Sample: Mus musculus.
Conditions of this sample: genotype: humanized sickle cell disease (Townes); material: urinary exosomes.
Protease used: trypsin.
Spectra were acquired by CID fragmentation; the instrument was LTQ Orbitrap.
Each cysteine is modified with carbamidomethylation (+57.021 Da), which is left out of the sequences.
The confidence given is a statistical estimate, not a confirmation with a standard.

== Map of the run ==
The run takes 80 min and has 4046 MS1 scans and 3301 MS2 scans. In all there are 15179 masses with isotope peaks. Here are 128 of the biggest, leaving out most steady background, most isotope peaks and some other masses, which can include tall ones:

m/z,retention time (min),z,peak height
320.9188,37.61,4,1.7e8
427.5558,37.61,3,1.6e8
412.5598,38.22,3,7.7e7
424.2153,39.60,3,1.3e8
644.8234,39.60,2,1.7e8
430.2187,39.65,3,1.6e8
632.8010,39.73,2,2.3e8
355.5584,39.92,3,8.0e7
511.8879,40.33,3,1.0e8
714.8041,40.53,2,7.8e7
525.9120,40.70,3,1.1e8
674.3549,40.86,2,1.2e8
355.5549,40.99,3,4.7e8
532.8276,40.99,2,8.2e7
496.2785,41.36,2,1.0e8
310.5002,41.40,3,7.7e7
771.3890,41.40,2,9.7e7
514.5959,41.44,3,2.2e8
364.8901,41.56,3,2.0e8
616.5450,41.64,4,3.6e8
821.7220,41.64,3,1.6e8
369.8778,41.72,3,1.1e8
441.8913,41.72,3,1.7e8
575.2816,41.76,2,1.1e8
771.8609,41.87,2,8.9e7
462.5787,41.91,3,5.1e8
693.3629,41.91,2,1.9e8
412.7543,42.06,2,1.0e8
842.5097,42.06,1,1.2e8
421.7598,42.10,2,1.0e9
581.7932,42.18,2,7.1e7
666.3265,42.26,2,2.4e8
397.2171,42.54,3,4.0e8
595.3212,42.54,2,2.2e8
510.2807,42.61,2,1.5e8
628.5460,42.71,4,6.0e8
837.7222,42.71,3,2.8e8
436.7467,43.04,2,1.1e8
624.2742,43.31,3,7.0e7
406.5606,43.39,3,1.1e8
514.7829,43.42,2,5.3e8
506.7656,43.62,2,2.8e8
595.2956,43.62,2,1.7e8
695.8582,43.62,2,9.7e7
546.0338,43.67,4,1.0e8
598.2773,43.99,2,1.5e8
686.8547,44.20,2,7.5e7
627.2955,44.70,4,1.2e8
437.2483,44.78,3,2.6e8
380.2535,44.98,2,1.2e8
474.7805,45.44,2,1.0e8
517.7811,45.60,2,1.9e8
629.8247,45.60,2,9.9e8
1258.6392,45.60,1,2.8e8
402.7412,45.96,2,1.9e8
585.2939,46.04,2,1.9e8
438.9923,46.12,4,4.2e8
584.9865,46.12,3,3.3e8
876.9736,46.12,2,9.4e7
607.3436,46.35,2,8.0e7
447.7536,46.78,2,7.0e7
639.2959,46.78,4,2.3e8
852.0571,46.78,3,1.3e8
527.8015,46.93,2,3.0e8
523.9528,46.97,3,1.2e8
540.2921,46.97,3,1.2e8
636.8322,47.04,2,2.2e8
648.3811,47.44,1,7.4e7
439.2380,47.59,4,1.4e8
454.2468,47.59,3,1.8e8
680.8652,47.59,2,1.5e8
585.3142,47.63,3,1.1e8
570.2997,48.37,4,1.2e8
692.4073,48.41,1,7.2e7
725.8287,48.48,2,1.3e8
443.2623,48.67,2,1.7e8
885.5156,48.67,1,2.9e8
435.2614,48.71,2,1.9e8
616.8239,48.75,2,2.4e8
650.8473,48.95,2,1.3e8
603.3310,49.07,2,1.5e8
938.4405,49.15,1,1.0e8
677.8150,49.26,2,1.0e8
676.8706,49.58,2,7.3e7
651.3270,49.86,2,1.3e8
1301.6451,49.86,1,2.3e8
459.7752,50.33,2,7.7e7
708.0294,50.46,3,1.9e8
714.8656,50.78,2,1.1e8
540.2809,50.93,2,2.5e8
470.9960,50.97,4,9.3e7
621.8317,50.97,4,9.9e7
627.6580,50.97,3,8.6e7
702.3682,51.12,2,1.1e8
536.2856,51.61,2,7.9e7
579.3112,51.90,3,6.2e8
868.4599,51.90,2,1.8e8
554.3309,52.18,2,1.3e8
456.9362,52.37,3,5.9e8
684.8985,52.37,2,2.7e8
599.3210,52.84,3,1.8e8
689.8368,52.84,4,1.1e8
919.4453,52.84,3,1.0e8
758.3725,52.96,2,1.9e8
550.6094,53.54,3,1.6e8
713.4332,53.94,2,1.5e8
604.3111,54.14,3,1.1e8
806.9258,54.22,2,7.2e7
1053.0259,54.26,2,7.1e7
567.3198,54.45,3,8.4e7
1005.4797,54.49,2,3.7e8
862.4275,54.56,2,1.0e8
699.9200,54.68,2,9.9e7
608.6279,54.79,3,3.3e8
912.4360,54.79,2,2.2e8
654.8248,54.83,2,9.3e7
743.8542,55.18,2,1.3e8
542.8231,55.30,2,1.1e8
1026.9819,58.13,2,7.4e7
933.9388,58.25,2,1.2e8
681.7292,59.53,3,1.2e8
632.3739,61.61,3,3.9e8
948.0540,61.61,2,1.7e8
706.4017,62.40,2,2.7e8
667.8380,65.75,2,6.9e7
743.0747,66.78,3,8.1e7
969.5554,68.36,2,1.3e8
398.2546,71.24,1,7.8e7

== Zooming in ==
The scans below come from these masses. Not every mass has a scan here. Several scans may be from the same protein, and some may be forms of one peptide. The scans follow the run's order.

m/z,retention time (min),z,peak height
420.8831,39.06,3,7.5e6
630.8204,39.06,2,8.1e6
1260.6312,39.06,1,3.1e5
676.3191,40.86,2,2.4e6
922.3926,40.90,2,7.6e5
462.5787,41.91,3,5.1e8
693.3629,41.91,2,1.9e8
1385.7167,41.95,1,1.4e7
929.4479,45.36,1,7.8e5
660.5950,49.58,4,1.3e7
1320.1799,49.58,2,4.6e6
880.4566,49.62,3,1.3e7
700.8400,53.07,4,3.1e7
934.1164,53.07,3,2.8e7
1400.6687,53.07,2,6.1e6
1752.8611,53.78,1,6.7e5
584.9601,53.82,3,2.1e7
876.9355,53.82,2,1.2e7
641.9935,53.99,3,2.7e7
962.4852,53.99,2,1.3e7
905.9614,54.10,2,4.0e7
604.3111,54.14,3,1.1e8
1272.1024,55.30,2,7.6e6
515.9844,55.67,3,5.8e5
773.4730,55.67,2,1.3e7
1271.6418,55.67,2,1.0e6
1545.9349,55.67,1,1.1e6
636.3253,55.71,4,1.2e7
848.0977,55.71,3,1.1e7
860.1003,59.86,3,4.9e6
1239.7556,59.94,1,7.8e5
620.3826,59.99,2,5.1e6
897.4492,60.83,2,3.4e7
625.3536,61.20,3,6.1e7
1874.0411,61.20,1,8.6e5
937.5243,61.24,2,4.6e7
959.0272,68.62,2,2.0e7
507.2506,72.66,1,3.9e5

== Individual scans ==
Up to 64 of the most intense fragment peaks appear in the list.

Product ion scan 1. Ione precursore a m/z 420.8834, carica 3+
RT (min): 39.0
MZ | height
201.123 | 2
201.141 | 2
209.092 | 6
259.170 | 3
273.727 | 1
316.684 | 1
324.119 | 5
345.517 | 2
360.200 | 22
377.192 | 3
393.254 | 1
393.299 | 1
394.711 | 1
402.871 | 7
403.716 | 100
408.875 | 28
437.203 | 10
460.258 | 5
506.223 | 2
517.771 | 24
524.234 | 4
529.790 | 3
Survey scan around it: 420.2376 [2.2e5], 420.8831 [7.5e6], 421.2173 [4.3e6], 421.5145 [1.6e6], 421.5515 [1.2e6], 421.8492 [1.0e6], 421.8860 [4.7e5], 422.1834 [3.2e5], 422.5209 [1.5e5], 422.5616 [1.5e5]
What each peak is: 259.170 y4^2, 316.684 y5^2, 360.200 y6^2, 403.716 y7^2, 460.258 y8^2, 517.771 y9^2, 345.517 y9^3, 394.711 y7-H2O^2, 209.092 b2-H2O, 324.119 b3-H2O, 437.203 b4-H2O, 524.234 b5-H2O, 201.123 internal LS
Putative peptide: EPDLSSDIKEK, probability 0.99
From: Major urinary protein 20 (Mup20, Q5FW60) (or a close relative)

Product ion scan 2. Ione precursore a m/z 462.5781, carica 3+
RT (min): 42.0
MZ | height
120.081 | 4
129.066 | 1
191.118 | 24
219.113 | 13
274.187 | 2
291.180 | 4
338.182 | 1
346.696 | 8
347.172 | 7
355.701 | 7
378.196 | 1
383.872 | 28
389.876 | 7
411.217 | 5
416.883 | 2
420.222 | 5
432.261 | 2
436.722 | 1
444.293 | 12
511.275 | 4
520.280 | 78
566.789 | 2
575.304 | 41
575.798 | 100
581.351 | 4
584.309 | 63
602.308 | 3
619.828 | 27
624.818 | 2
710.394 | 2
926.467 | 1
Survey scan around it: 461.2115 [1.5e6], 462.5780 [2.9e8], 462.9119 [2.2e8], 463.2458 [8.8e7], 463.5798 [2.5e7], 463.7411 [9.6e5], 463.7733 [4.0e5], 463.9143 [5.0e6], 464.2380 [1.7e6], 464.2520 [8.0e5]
What each peak is: 274.187 y2, 444.293 y4, 581.351 y5, 291.180 y5^2, 710.394 y6, 355.701 y6^2, 420.222 y7^2, 926.467 y8, 520.280 y9^2, 584.309 y10^2, 389.876 y10^3, 619.828 y11^2, 219.113 b2, 347.172 b3, 346.696 y6-H2O^2, 411.217 y7-H2O^2, 511.275 y9-H2O^2, 575.304 y10-H2O^2, 575.798 y10-NH3^2, 191.118 a2, 120.081 immonium F
Putative peptide: FAQLSEEHGIVR, probability 0.99
From: Major urinary protein 20 (Mup20, Q5FW60)

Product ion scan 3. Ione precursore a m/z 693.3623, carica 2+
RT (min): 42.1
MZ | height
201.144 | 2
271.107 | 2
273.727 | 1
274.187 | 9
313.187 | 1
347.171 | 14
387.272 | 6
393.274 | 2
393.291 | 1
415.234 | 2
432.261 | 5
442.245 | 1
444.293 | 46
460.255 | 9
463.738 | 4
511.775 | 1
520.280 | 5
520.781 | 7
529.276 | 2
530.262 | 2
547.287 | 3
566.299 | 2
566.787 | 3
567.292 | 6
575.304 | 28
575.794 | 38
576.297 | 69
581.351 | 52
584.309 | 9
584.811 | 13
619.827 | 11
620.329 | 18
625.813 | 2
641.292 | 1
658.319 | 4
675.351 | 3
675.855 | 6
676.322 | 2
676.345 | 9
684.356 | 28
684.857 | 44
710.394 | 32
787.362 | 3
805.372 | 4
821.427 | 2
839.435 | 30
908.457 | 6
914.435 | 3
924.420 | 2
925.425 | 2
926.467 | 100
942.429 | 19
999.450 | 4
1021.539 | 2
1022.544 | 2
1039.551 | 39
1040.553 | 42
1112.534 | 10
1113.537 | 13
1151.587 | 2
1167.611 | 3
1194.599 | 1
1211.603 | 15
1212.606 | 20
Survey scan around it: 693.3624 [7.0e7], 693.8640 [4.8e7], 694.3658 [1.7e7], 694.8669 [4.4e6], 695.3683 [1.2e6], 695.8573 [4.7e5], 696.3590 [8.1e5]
The same neutral mass as scan 2, at another charge and at about the same time. Recurring here: scan 2's y2, y4, y5, y6, y8, y9^2, y10^2 and y11^2.
What each peak is: 274.187 y2, 387.272 y3, 444.293 y4, 581.351 y5, 710.394 y6, 839.435 y7, 926.467 y8, 463.738 y8^2, 1039.551 y9, 520.280 y9^2, 1167.611 y10, 584.309 y10^2, 619.827 y11^2, 347.171 b3, 460.255 b4, 547.287 b5, 805.372 b7, 942.429 b8, 999.450 b9, 1112.534 b10, 1211.603 b11, 821.427 y7-H2O, 908.457 y8-H2O, 1021.539 y9-H2O, 575.304 y10-H2O^2, 575.794 y10-NH3^2, 442.245 b4-H2O, 529.276 b5-H2O, 530.262 b5-NH3, 658.319 b6-H2O, 787.362 b7-H2O, 924.420 b8-H2O, 432.261 a4, 914.435 a8, 684.356 precursor-H2O^2, 313.187 internal AQL, 584.811 y10^2 isotope, 684.857 precursor-H2O^2 isotope, 925.425 b8-H2O isotope, 1022.544 y9-H2O isotope, 1040.553 y9 isotope, 1113.537 b10 isotope, 1212.606 b11 isotope
Putative peptide: FAQLSEEHGIVR, probability 0.99
From: Major urinary protein 20 (Mup20, Q5FW60)

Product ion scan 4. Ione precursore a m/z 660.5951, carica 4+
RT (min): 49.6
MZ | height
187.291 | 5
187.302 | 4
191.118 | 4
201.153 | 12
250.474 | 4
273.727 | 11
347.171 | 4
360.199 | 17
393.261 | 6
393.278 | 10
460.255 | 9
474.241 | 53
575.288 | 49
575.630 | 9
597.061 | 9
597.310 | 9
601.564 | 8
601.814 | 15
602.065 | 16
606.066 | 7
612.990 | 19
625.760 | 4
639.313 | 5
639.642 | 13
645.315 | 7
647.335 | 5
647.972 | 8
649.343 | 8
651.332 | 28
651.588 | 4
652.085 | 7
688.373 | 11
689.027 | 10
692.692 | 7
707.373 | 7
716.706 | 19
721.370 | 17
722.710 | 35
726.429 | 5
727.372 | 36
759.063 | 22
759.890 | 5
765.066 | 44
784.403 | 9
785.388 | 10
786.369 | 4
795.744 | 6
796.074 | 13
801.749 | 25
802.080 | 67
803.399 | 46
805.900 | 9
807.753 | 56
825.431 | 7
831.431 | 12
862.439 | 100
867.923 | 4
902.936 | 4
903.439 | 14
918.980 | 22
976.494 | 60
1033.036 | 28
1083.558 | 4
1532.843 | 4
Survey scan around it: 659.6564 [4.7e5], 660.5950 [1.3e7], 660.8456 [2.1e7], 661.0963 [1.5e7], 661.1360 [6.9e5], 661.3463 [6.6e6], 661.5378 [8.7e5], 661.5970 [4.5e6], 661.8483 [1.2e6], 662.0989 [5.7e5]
What each peak is: 360.199 y3, 474.241 y4, 575.288 y5, 688.373 y6, 803.399 y7, 727.372 y19^3, 765.066 y20^3, 807.753 y21^3, 606.066 y21^4, 831.431 y22^3, 347.171 b3, 460.255 b4, 805.900 b14^2, 862.439 b15^2, 918.980 b16^2, 612.990 b16^3, 976.494 b17^2, 651.332 b17^3, 1033.036 b18^2, 689.027 b18^3, 1083.558 b19^2, 722.710 b19^3, 784.403 b21^3, 785.388 y7-H2O, 786.369 y7-NH3, 191.118 a2
Putative peptide: FAQLSEEHGIVRENIIDLTNANR, probability 0.99
From: Major urinary protein 20 (Mup20, Q5FW60)

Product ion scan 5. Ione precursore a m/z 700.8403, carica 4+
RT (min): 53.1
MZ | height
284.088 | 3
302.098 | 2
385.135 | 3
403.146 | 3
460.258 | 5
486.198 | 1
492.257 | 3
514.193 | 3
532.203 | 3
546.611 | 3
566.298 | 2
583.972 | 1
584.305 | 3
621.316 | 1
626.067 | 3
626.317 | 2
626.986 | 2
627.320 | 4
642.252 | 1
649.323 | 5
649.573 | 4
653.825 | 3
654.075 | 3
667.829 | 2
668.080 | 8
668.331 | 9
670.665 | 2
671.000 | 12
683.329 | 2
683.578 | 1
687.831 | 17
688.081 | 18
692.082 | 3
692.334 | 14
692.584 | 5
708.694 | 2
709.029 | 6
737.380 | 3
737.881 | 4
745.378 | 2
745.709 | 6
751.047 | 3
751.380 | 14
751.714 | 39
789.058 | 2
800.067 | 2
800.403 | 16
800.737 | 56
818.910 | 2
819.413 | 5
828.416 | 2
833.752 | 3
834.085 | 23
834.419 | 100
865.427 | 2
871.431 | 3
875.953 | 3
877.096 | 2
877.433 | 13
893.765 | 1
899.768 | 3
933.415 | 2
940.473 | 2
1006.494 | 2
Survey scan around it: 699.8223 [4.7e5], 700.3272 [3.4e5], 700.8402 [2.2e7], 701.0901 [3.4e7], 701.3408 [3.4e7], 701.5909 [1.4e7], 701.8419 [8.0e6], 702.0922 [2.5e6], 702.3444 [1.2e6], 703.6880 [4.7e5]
What each peak is: 460.258 y8^2, 566.298 y10^2, 737.380 y13^2, 818.910 y14^2, 583.972 y15^3, 626.986 y16^3, 670.665 y17^3, 751.047 y19^3, 800.067 y20^3, 833.752 y21^3, 302.098 b3, 403.146 b4, 284.088 b3-H2O, 385.135 b4-H2O, 532.203 b5-H2O, 627.320 y16^3 isotope, 737.881 y13^2 isotope
Putative peptide: DGETFQLMELYGREPDLSSDIKEK, probability 0.90
From: Major urinary protein 20 (Mup20, Q5FW60)

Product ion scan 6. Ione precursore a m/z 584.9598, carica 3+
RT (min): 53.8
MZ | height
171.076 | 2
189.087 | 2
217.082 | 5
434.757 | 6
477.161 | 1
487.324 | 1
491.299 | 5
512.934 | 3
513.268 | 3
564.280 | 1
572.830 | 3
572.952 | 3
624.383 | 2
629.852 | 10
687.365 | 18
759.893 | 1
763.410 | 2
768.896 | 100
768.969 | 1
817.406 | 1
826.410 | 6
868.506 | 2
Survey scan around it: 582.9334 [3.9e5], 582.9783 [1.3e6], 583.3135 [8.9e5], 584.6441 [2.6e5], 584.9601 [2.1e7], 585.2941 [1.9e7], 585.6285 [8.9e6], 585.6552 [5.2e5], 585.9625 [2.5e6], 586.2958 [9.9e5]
What each peak is: 487.324 y4, 624.383 y5, 868.506 y7, 434.757 y7^2, 491.299 y8^2, 572.830 y9^2, 629.852 y10^2, 687.365 y11^2, 768.896 y12^2, 512.934 y12^3, 826.410 y13^2, 217.082 b2, 759.893 y12-H2O^2, 817.406 y13-H2O^2, 477.161 b4-H2O, 189.087 a2, 513.268 y12^3 isotope
Putative peptide: TDYDNYIMIHLINK, probability 0.99
From: Major urinary protein 20 (Mup20, Q5FW60) (or a close relative)

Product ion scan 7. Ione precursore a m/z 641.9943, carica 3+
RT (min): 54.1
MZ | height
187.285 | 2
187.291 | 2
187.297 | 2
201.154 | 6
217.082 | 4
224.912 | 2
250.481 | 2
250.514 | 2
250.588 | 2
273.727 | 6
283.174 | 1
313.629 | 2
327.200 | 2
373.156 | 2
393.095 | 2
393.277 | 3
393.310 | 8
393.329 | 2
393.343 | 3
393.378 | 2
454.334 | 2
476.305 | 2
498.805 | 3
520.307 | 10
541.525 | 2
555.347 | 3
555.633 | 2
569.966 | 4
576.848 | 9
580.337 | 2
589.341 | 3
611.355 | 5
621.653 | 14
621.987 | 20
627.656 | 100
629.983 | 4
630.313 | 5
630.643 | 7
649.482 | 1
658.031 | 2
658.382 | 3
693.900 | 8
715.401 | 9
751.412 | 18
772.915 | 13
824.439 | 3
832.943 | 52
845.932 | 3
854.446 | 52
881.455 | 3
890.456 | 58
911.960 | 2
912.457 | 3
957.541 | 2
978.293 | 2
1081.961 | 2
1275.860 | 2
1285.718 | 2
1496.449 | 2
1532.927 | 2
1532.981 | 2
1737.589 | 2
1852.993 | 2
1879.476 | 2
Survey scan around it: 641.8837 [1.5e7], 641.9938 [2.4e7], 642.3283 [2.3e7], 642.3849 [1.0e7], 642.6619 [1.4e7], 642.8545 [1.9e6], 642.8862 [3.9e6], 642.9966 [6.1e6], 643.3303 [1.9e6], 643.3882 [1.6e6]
Relative to scan 6, the neutral mass is about 171.10 Da heavier. Shared peaks include scan 6's b2. Shifted by that mass, divided by the ion's charge: that scan's y7^2 to 520.307 (y8^2 here), y8^2 to 576.848 (y9^2 here), y9^2 to 658.382 (y10^2 here), y10^2 to 715.401 (y11^2 here), y11^2 to 772.915 (y12^2 here).
What each peak is: 520.307 y8^2, 576.848 y9^2, 658.382 y10^2, 715.401 y11^2, 772.915 y12^2, 854.446 y13^2, 569.966 y13^3, 911.960 y14^2, 217.082 b2, 845.932 y13-NH3^2, 912.457 y14^2 isotope
Putative peptide: TDYDNYIMIHLINKK(carb), probability 0.85
From: Major urinary protein 20 (Mup20, Q5FW60) (or a close relative)

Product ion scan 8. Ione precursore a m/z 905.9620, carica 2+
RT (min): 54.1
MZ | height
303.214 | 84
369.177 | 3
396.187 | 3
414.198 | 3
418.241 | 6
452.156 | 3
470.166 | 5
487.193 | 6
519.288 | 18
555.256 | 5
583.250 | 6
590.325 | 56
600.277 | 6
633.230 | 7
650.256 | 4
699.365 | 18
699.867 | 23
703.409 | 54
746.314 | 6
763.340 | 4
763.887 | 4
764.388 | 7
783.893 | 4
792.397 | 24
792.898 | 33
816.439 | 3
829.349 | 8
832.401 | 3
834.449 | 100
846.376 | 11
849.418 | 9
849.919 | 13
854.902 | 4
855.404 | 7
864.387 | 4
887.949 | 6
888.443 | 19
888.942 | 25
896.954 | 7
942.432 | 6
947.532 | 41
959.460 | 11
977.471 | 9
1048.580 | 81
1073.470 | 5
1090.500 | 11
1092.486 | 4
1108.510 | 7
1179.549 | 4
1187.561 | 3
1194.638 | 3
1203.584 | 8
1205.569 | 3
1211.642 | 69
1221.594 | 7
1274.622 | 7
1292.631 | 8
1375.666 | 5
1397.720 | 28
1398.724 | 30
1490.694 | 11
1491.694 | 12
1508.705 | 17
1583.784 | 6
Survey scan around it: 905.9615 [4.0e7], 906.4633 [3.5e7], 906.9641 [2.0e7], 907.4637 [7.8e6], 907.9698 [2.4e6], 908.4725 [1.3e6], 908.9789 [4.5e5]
What each peak is: 303.214 y2, 418.241 y3, 519.288 y4, 590.325 y5, 703.409 y6, 834.449 y7, 947.532 y8, 1048.580 y9, 1211.642 y10, 1397.720 y11, 699.365 y11^2, 763.887 y12^2, 1583.784 y13, 792.397 y13^2, 849.418 y14^2, 414.198 b4, 600.277 b5, 763.340 b6, 864.387 b7, 977.471 b8, 1108.510 b9, 1221.594 b10, 1292.631 b11, 1508.705 b13, 816.439 y7-H2O, 396.187 b4-H2O, 583.250 b5-NH3, 746.314 b6-NH3, 846.376 b7-H2O, 959.460 b8-H2O, 1090.500 b9-H2O, 1203.584 b10-H2O, 1274.622 b11-H2O, 1375.666 b12-H2O, 1490.694 b13-H2O, 896.954 precursor-H2O^2, 487.193 internal NGEW, 699.867 y11^2 isotope, 764.388 y12^2 isotope, 792.898 y13^2 isotope, 849.919 y14^2 isotope, 1398.724 y11 isotope, 1491.694 b13-H2O isotope
Putative peptide: INGEWYTIMLATDKR, probability 0.99
From: Major urinary protein 20 (Mup20, Q5FW60)

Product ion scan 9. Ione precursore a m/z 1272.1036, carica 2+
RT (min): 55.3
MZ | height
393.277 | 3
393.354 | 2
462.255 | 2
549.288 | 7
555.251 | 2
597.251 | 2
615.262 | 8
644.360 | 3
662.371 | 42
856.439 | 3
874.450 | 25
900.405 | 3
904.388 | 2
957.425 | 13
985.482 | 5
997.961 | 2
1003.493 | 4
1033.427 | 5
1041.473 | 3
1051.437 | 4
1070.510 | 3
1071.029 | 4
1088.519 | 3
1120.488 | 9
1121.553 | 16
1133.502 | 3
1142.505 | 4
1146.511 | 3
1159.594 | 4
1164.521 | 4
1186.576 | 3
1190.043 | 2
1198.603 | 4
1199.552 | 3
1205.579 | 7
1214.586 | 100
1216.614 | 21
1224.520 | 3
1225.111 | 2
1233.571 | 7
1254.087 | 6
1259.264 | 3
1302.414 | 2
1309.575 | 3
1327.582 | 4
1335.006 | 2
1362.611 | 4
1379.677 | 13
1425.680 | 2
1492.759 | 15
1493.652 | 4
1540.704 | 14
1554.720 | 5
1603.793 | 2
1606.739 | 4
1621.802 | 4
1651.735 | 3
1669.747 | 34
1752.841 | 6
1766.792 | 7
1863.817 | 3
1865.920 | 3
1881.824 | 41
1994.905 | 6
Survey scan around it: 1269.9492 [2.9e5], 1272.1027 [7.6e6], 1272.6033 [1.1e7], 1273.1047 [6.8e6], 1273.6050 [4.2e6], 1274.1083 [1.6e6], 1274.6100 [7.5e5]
What each peak is: 462.255 y4, 549.288 y5, 662.371 y6, 874.450 y8, 1003.493 y9, 1159.594 y10, 1216.614 y11, 1379.677 y12, 1492.759 y13, 1621.802 y14, 1752.841 y15, 1865.920 y16, 1071.029 y18^2, 1121.553 y19^2, 1214.586 y21^2, 1051.437 b9, 1164.521 b10, 1327.582 b11, 1540.704 b13, 1669.747 b14, 1766.792 b15, 1881.824 b16, 1994.905 b17, 997.961 b17^2, 1041.473 b18^2, 1142.505 b20^2, 644.360 y6-H2O, 856.439 y8-H2O, 985.482 y9-H2O, 1198.603 y11-H2O, 1603.793 y14-H2O, 1205.579 y21-H2O^2, 904.388 b8-H2O, 1033.427 b9-H2O, 1146.511 b10-H2O, 1309.575 b11-H2O, 1651.735 b14-H2O, 1863.817 b16-H2O, 1133.502 b20-H2O^2, 1190.043 b21-H2O^2, 615.262 internal PDLSSD
Putative peptide: DGETFQLMELYGREPDLSSDIK, probability 0.99
From: Major urinary protein 20 (Mup20, Q5FW60)

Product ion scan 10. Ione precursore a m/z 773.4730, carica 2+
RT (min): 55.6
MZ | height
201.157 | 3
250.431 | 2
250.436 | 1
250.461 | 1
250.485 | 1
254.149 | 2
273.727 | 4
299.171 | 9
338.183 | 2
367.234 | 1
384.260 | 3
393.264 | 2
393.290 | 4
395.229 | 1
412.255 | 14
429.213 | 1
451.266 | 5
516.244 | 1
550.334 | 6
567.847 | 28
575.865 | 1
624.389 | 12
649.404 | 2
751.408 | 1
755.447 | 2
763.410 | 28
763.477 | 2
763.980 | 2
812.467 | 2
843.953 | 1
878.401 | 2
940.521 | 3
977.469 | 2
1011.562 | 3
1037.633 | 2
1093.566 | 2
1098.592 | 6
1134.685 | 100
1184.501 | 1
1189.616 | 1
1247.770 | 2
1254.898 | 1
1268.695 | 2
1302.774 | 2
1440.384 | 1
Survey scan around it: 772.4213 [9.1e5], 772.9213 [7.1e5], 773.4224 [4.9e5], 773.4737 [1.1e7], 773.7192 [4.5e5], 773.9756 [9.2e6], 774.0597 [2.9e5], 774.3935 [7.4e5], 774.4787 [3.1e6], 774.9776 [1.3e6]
What each peak is: 1037.633 y10, 1134.685 y11, 567.847 y11^2, 1247.770 y12, 624.389 y12^2, 299.171 b3, 412.255 b4, 1302.774 b13, 395.229 b4-NH3, 384.260 a4
Putative peptide: ANIIPGPITAQLLPK, probability 0.90
From: Submaxillary gland androgen-regulated protein 2, isoform alpha (Smr2, O09133)

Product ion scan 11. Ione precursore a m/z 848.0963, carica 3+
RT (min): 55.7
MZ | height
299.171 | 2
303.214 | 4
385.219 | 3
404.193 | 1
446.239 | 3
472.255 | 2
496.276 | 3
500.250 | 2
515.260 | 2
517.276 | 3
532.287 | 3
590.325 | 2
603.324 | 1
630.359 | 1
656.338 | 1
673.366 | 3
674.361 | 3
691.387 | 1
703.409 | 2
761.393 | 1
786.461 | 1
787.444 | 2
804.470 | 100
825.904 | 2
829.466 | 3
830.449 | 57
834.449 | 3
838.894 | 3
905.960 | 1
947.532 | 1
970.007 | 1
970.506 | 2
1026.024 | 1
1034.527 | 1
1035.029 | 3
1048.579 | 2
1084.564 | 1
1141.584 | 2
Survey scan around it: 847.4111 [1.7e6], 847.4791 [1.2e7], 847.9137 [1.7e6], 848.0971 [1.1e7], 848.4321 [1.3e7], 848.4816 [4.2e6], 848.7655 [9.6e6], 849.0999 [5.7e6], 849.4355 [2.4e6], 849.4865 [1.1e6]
Relative to scan 8, this peptide measures about 731.36 Da heavier. Recurring here: that scan's y2, y5, y6, y7, y8 and y9.
What each peak is: 303.214 y2, 590.325 y5, 703.409 y6, 834.449 y7, 947.532 y8, 1048.579 y9, 905.960 y15^2, 970.007 y16^2, 1034.527 y17^2, 1026.024 y17-NH3^2, 500.250 b9-NH3^2, 970.506 y16^2 isotope, 1035.029 y17^2 isotope
Putative peptide: NFNVEKINGEWYTIMLATDKR, probability 0.90
From: Major urinary protein 20 (Mup20, Q5FW60)

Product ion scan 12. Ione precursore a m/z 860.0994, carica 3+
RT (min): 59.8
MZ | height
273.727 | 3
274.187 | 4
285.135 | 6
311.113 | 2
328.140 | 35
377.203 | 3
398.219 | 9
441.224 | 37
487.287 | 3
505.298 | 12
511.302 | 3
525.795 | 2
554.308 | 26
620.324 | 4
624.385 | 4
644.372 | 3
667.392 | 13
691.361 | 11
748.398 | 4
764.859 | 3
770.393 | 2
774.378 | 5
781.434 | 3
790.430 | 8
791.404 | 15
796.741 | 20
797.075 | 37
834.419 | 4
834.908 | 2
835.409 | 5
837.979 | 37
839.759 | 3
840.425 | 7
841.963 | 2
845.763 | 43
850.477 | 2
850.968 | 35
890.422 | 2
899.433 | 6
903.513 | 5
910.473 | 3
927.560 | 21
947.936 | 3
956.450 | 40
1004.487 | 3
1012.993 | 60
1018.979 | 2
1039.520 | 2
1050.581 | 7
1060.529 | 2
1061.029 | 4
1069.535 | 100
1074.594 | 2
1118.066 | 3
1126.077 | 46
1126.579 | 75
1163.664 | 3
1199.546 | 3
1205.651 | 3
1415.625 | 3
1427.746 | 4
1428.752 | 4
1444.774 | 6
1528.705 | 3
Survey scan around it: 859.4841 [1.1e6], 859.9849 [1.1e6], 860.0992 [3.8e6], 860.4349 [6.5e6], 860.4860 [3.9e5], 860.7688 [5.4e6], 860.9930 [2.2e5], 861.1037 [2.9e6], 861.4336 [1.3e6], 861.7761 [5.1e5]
What each peak is: 377.203 y3, 505.298 y4, 620.324 y5, 691.361 y6, 790.430 y7, 903.513 y8, 1050.581 y9, 525.795 y9^2, 1163.664 y10, 770.393 y13^2, 834.908 y14^2, 899.433 y15^2, 956.450 y16^2, 1012.993 y17^2, 1069.535 y18^2, 1126.077 y19^2, 796.741 y20^3, 328.140 b2, 441.224 b3, 554.308 b4, 667.392 b5, 781.434 b6, 910.473 b7, 1039.520 b8, 1199.546 b9, 1415.625 b11, 1528.705 b12, 764.859 b12^2, 487.287 y4-H2O, 890.422 y15-H2O^2, 947.936 y16-NH3^2, 1004.487 y17-NH3^2, 1060.529 y18-H2O^2, 1061.029 y18-NH3^2, 797.075 y20^3 isotope, 1126.579 y19^2 isotope
Putative peptide: (carb)-FHIIINEECSEIFLVADKTEK, probability 0.65
From: Major urinary protein 20 (Mup20, Q5FW60), if the peptide is right

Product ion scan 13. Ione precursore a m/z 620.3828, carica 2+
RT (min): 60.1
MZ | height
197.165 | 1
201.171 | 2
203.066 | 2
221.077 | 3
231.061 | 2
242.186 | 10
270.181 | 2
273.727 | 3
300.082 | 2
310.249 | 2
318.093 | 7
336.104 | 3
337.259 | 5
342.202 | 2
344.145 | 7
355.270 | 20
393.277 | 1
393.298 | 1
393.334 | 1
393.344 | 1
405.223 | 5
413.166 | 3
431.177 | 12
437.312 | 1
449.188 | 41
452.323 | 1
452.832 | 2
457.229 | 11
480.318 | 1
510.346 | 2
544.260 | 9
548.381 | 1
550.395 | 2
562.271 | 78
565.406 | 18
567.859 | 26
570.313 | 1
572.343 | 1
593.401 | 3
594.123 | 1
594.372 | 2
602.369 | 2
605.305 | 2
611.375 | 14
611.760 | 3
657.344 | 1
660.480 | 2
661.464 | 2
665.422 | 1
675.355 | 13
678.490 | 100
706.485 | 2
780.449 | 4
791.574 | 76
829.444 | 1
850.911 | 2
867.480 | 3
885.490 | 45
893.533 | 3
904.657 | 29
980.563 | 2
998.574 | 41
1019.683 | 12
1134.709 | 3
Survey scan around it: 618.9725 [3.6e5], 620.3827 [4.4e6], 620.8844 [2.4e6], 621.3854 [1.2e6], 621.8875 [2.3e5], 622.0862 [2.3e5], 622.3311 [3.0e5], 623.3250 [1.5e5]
What each peak is: 221.077 y2, 336.104 y3, 449.188 y4, 562.271 y5, 675.355 y6, 885.490 y8, 998.574 y9, 242.186 b2, 355.270 b3, 452.323 b4, 565.406 b5, 678.490 b6, 791.574 b7, 904.657 b8, 452.832 b8^2, 1019.683 b9, 510.346 b9^2, 1134.709 b10, 567.859 b10^2, 203.066 y2-H2O, 318.093 y3-H2O, 431.177 y4-H2O, 544.260 y5-H2O, 657.344 y6-H2O, 867.480 y8-H2O, 980.563 y9-H2O, 337.259 b3-H2O, 548.381 b5-NH3, 660.480 b6-H2O, 661.464 b6-NH3, 611.375 precursor-H2O^2, 231.061 internal DD, 342.202 internal ILD, 344.145 internal LDD, 437.312 internal IPLI, 457.229 internal ILDD, 550.395 internal PLIIL, 665.422 internal PLIILD
Putative peptide: LKIPLIILDDS, probability 0.99
From: Submaxillary gland androgen-regulated protein 2, isoform alpha (Smr2, O09133)

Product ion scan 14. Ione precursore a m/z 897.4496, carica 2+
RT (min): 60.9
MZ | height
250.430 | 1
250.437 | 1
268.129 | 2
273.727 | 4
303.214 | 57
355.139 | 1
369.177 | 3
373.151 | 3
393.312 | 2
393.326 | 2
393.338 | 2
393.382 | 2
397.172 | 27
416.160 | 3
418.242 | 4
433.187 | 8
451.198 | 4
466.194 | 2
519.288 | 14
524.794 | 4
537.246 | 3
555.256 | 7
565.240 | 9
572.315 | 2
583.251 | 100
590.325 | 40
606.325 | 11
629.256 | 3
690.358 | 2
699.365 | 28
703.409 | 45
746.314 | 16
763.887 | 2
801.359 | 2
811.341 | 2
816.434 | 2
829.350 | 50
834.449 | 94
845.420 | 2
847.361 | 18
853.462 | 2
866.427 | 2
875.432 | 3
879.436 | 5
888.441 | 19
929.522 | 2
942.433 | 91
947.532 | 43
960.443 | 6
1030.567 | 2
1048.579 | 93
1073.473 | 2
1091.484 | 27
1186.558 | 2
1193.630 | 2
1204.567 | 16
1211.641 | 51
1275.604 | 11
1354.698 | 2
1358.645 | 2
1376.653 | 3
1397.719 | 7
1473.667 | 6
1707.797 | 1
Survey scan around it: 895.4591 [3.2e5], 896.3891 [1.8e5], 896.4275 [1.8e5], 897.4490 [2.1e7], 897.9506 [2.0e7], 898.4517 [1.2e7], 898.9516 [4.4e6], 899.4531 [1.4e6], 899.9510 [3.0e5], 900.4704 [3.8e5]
Relative to scan 8, the neutral mass is about 17.02 Da lighter. The peaks in common include scan 8's y6, y7, y8, y9, y10, y11, y11^2 and y12^2. Moved by the same mass: scan 8's b4 to 397.172, b5 to 583.251, b6 to 746.314, b7 to 847.361, b8 to 960.443.
What each peak is: 303.214 y2, 418.242 y3, 519.288 y4, 590.325 y5, 703.409 y6, 834.449 y7, 947.532 y8, 1048.579 y9, 524.794 y9^2, 1211.641 y10, 606.325 y10^2, 1397.719 y11, 699.365 y11^2, 763.887 y12^2, 268.129 b3, 397.172 b4, 583.251 b5, 746.314 b6, 847.361 b7, 960.443 b8, 1091.484 b9, 1204.567 b10, 1275.604 b11, 1376.653 b12, 572.315 y5-H2O, 816.434 y7-H2O, 929.522 y8-H2O, 1030.567 y9-H2O, 1193.630 y10-H2O, 690.358 y11-H2O^2, 565.240 b5-H2O, 829.350 b7-H2O, 942.433 b8-H2O, 1073.473 b9-H2O, 1186.558 b10-H2O, 1358.645 b12-H2O, 1473.667 b13-H2O, 369.177 a4, 555.256 a5, 888.441 precursor-H2O^2, 355.139 internal GEW-H2O, 373.151 internal GEW, 433.187 internal WYT-H2O, 451.198 internal WYT
Putative peptide: IN(-nh3)GEWYTIMLATDKR, probability 0.70
From: Major urinary protein 20 (Mup20, Q5FW60), if the peptide is right

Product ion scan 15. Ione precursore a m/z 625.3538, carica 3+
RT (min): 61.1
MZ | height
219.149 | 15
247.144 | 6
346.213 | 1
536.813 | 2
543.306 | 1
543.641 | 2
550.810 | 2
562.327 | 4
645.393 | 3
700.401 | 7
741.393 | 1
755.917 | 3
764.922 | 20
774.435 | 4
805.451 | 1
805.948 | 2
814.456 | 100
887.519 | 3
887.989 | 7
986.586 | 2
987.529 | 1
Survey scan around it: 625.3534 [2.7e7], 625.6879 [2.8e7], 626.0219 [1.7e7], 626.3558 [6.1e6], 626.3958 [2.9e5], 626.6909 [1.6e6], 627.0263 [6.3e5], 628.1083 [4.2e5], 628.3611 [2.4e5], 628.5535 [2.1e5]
What each peak is: 645.393 y6, 774.435 y7, 887.519 y8, 986.586 y9, 562.327 y10^2, 700.401 y12^2, 764.922 y13^2, 814.456 y14^2, 543.306 y14^3, 887.989 y15^2, 247.144 b2, 346.213 b3, 987.529 b8, 550.810 b9^2, 755.917 y13-H2O^2, 805.451 y14-H2O^2, 805.948 y14-NH3^2, 219.149 a2, 543.641 y14^3 isotope
Putative peptide: VFVEYIHVLENSLALK, probability 0.99
From: Major urinary protein 20 (Mup20, Q5FW60)

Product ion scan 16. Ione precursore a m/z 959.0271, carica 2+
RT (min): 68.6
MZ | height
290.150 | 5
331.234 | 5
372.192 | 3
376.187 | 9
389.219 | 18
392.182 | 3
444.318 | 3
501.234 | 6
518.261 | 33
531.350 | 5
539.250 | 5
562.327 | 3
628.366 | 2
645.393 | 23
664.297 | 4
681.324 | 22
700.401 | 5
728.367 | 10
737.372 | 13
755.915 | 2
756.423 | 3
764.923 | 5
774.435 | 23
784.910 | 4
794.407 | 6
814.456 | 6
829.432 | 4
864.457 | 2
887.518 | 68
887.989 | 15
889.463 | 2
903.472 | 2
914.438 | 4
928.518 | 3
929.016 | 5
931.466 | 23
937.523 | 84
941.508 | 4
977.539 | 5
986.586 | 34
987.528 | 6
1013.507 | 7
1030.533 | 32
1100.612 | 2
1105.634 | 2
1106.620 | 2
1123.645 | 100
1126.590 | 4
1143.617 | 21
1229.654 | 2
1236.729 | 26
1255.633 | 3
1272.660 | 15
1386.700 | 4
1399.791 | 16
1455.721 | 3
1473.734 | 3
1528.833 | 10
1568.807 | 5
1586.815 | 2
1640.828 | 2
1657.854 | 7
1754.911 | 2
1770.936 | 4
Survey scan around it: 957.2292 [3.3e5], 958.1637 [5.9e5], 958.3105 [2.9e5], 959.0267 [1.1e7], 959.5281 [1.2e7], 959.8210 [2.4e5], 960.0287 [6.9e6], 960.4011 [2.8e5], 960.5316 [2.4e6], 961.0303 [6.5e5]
Relative to scan 15, this peptide measures about 43.00 Da heavier. Recurring here: that scan's y7, y8, y9, y10^2, y12^2, y13^2, y14^2 and y15^2. Moved by the same mass: that scan's b2 to 290.150, b3 to 389.219, b8 to 1030.533.
What each peak is: 331.234 y3, 444.318 y4, 531.350 y5, 645.393 y6, 774.435 y7, 887.518 y8, 986.586 y9, 1123.645 y10, 562.327 y10^2, 1236.729 y11, 1399.791 y12, 700.401 y12^2, 1528.833 y13, 764.923 y13^2, 814.456 y14^2, 887.989 y15^2, 290.150 b2, 389.219 b3, 518.261 b4, 681.324 b5, 794.407 b6, 931.466 b7, 1030.533 b8, 1143.617 b9, 1272.660 b10, 1386.700 b11, 1473.734 b12, 737.372 b12^2, 1586.815 b13, 1657.854 b14, 829.432 b14^2, 1770.936 b15, 628.366 y6-NH3, 756.423 y7-H2O, 1105.634 y10-H2O, 1106.620 y10-NH3, 755.915 y13-H2O^2, 1455.721 b12-H2O, 728.367 b12-H2O^2, 1568.807 b13-H2O, 784.910 b13-H2O^2, 1640.828 b14-NH3, 903.472 a7, 376.187 internal FVE, 392.182 internal VEY, 539.250 internal FVEY
Putative peptide: (carb)-VFVEYIHVLENSLALK, probability 0.55
From: Major urinary protein 20 (Mup20, Q5FW60), if the peptide is right

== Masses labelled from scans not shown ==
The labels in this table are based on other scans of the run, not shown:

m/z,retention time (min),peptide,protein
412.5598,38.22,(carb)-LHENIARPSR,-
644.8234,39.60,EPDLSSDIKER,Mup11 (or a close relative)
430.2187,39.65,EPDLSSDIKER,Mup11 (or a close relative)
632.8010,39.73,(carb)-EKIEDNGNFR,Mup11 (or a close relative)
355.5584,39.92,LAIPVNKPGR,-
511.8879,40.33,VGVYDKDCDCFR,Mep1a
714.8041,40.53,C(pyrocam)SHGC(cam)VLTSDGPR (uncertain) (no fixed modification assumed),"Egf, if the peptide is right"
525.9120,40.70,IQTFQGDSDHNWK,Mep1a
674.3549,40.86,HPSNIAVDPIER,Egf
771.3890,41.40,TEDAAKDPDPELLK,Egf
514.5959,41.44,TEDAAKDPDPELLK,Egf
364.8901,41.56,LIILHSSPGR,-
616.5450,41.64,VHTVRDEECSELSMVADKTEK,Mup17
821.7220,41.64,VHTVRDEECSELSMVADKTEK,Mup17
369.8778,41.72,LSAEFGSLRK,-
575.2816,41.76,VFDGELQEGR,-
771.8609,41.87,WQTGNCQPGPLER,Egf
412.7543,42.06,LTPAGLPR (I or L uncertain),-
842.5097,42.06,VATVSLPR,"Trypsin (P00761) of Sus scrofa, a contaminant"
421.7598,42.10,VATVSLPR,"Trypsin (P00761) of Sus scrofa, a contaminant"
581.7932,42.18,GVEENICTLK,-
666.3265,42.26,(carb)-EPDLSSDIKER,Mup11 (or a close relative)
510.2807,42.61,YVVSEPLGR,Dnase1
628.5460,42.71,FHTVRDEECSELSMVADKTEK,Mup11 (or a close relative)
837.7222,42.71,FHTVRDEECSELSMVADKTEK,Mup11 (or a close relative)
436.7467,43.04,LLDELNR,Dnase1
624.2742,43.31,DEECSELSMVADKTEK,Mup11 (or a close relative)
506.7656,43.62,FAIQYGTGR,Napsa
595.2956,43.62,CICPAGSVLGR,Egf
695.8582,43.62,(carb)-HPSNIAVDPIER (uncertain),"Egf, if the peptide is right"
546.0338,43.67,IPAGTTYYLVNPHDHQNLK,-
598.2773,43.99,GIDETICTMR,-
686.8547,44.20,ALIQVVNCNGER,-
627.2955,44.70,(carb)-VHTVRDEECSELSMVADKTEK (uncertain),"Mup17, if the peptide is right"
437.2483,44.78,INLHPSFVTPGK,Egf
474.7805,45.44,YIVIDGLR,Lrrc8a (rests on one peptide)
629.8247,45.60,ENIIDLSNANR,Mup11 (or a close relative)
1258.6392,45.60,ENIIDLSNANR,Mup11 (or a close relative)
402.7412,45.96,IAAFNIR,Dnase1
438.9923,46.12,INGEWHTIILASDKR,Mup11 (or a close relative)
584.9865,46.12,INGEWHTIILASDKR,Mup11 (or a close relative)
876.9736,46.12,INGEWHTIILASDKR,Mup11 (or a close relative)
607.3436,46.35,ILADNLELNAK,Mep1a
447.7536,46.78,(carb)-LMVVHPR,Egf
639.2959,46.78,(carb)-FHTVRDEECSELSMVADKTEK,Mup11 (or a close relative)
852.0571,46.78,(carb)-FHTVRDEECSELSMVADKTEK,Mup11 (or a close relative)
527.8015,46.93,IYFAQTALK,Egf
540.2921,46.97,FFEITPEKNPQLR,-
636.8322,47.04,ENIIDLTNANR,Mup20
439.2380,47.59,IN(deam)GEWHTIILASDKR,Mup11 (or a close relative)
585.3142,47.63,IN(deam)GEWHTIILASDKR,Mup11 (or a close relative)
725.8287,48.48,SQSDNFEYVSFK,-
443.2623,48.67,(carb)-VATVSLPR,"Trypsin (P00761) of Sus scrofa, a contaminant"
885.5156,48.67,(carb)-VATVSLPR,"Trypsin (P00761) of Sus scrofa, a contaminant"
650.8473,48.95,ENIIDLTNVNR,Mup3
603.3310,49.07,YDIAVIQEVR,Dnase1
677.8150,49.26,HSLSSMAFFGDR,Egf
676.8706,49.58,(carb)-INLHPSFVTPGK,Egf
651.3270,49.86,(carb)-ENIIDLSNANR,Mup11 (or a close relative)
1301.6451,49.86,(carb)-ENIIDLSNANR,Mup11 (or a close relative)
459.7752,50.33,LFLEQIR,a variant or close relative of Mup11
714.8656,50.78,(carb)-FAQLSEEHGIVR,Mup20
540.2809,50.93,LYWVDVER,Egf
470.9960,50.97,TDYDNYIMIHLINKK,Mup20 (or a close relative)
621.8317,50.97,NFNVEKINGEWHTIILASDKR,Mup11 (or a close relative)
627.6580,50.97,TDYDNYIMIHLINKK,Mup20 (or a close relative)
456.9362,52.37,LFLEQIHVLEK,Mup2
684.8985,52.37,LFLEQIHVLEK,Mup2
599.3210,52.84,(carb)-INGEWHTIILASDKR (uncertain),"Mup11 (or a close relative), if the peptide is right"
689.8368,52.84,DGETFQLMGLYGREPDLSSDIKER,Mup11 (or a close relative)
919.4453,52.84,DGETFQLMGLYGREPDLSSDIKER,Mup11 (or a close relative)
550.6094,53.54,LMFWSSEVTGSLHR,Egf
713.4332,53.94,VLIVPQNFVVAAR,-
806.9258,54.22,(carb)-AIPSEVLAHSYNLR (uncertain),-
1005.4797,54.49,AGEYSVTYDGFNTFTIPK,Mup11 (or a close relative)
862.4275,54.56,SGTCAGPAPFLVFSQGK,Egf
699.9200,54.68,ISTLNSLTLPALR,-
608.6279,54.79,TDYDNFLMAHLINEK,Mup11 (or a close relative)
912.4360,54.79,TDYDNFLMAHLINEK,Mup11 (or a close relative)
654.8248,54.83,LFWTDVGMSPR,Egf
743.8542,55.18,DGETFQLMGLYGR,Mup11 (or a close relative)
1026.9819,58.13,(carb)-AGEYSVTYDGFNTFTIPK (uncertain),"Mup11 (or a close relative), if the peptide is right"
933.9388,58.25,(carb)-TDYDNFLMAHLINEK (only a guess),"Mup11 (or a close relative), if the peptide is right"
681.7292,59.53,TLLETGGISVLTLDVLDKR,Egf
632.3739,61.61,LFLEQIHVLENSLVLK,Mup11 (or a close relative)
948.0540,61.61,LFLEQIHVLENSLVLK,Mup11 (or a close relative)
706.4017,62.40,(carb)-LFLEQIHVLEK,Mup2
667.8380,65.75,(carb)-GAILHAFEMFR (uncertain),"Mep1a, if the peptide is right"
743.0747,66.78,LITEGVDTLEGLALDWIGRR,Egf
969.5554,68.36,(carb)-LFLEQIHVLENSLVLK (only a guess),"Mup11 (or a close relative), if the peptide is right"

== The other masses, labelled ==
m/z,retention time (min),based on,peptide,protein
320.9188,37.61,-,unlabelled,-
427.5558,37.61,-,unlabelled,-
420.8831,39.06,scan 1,EPDLSSDIKEK,Mup20 (or a close relative)
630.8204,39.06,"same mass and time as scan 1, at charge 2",EPDLSSDIKEK,Mup20 (or a close relative)
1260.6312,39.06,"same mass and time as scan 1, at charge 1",EPDLSSDIKEK,Mup20 (or a close relative)
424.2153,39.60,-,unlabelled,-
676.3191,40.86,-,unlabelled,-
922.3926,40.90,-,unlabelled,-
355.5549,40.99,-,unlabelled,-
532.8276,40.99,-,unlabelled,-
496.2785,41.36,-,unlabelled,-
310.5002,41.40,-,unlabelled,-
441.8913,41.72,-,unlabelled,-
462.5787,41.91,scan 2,FAQLSEEHGIVR,Mup20
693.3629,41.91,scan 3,FAQLSEEHGIVR,Mup20
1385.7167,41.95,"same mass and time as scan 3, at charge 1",FAQLSEEHGIVR,Mup20
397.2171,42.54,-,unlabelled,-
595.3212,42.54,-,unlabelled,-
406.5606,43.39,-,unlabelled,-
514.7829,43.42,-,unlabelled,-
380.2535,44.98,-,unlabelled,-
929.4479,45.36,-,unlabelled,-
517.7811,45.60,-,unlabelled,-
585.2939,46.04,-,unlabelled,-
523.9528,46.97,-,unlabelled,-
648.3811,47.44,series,"probably an ethoxylated polymer, in a series 44.026 Da apart in neutral mass",-
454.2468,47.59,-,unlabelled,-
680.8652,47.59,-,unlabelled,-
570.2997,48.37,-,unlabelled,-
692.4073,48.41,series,"probably an ethoxylated polymer, in a series 44.026 Da apart in neutral mass",-
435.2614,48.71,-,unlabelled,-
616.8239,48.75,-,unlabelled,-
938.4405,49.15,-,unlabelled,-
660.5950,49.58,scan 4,FAQLSEEHGIVRENIIDLTNANR,Mup20
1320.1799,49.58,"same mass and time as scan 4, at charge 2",FAQLSEEHGIVRENIIDLTNANR,Mup20
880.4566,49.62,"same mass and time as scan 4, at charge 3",FAQLSEEHGIVRENIIDLTNANR,Mup20
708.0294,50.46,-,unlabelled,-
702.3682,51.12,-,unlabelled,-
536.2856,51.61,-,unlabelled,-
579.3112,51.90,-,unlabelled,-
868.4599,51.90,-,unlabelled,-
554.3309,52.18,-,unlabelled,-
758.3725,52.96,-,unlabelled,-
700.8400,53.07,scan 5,DGETFQLMELYGREPDLSSDIKEK,Mup20
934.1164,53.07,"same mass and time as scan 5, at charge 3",DGETFQLMELYGREPDLSSDIKEK,Mup20
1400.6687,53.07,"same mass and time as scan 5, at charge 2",DGETFQLMELYGREPDLSSDIKEK,Mup20
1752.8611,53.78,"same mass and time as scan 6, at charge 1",TDYDNYIMIHLINK,Mup20 (or a close relative)
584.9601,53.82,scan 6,TDYDNYIMIHLINK,Mup20 (or a close relative)
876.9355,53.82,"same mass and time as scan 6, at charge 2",TDYDNYIMIHLINK,Mup20 (or a close relative)
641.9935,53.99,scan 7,TDYDNYIMIHLINKK(carb),Mup20 (or a close relative)
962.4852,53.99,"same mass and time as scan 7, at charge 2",TDYDNYIMIHLINKK(carb),Mup20 (or a close relative)
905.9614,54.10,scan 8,INGEWYTIMLATDKR,Mup20
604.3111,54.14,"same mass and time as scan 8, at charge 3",INGEWYTIMLATDKR,Mup20
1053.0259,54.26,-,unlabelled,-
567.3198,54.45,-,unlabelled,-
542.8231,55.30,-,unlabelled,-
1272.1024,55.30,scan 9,DGETFQLMELYGREPDLSSDIK,Mup20
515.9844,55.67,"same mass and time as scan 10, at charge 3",ANIIPGPITAQLLPK,Smr2
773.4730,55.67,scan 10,ANIIPGPITAQLLPK,Smr2
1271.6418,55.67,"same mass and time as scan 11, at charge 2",NFNVEKINGEWYTIMLATDKR,Mup20
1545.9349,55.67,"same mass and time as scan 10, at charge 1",ANIIPGPITAQLLPK,Smr2
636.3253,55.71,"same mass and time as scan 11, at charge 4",NFNVEKINGEWYTIMLATDKR,Mup20
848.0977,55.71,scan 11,NFNVEKINGEWYTIMLATDKR,Mup20
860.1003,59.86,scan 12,(carb)-FHIIINEECSEIFLVADKTEK (uncertain),"Mup20, if the peptide is right"
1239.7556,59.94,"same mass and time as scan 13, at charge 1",LKIPLIILDDS,Smr2
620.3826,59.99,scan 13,LKIPLIILDDS,Smr2
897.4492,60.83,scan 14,IN(-nh3)GEWYTIMLATDKR (uncertain),"Mup20, if the peptide is right"
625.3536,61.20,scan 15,VFVEYIHVLENSLALK,Mup20
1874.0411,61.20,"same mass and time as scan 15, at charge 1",VFVEYIHVLENSLALK,Mup20
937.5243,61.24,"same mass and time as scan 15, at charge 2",VFVEYIHVLENSLALK,Mup20
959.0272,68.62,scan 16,(carb)-VFVEYIHVLENSLALK (uncertain),"Mup20, if the peptide is right"
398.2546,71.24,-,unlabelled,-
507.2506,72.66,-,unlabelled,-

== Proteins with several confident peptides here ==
- Scans 1, 2, 3, 4, 5, 6, 7, 8, 9, 11 and 15: 10 peptides of Major urinary protein 20 (Mup20, Q5FW60). These scans cover residues 28-48, 59-74 and 114-175 of its 181 residues. 3 of the peptides could also come from a close relative. Scans 12, 14 and 16 may belong here too.
- Scans 10 and 13: 2 peptides of Submaxillary gland androgen-regulated protein 2, isoform alpha (Smr2, O09133). These scans cover residues 123-148 of its 150 residues.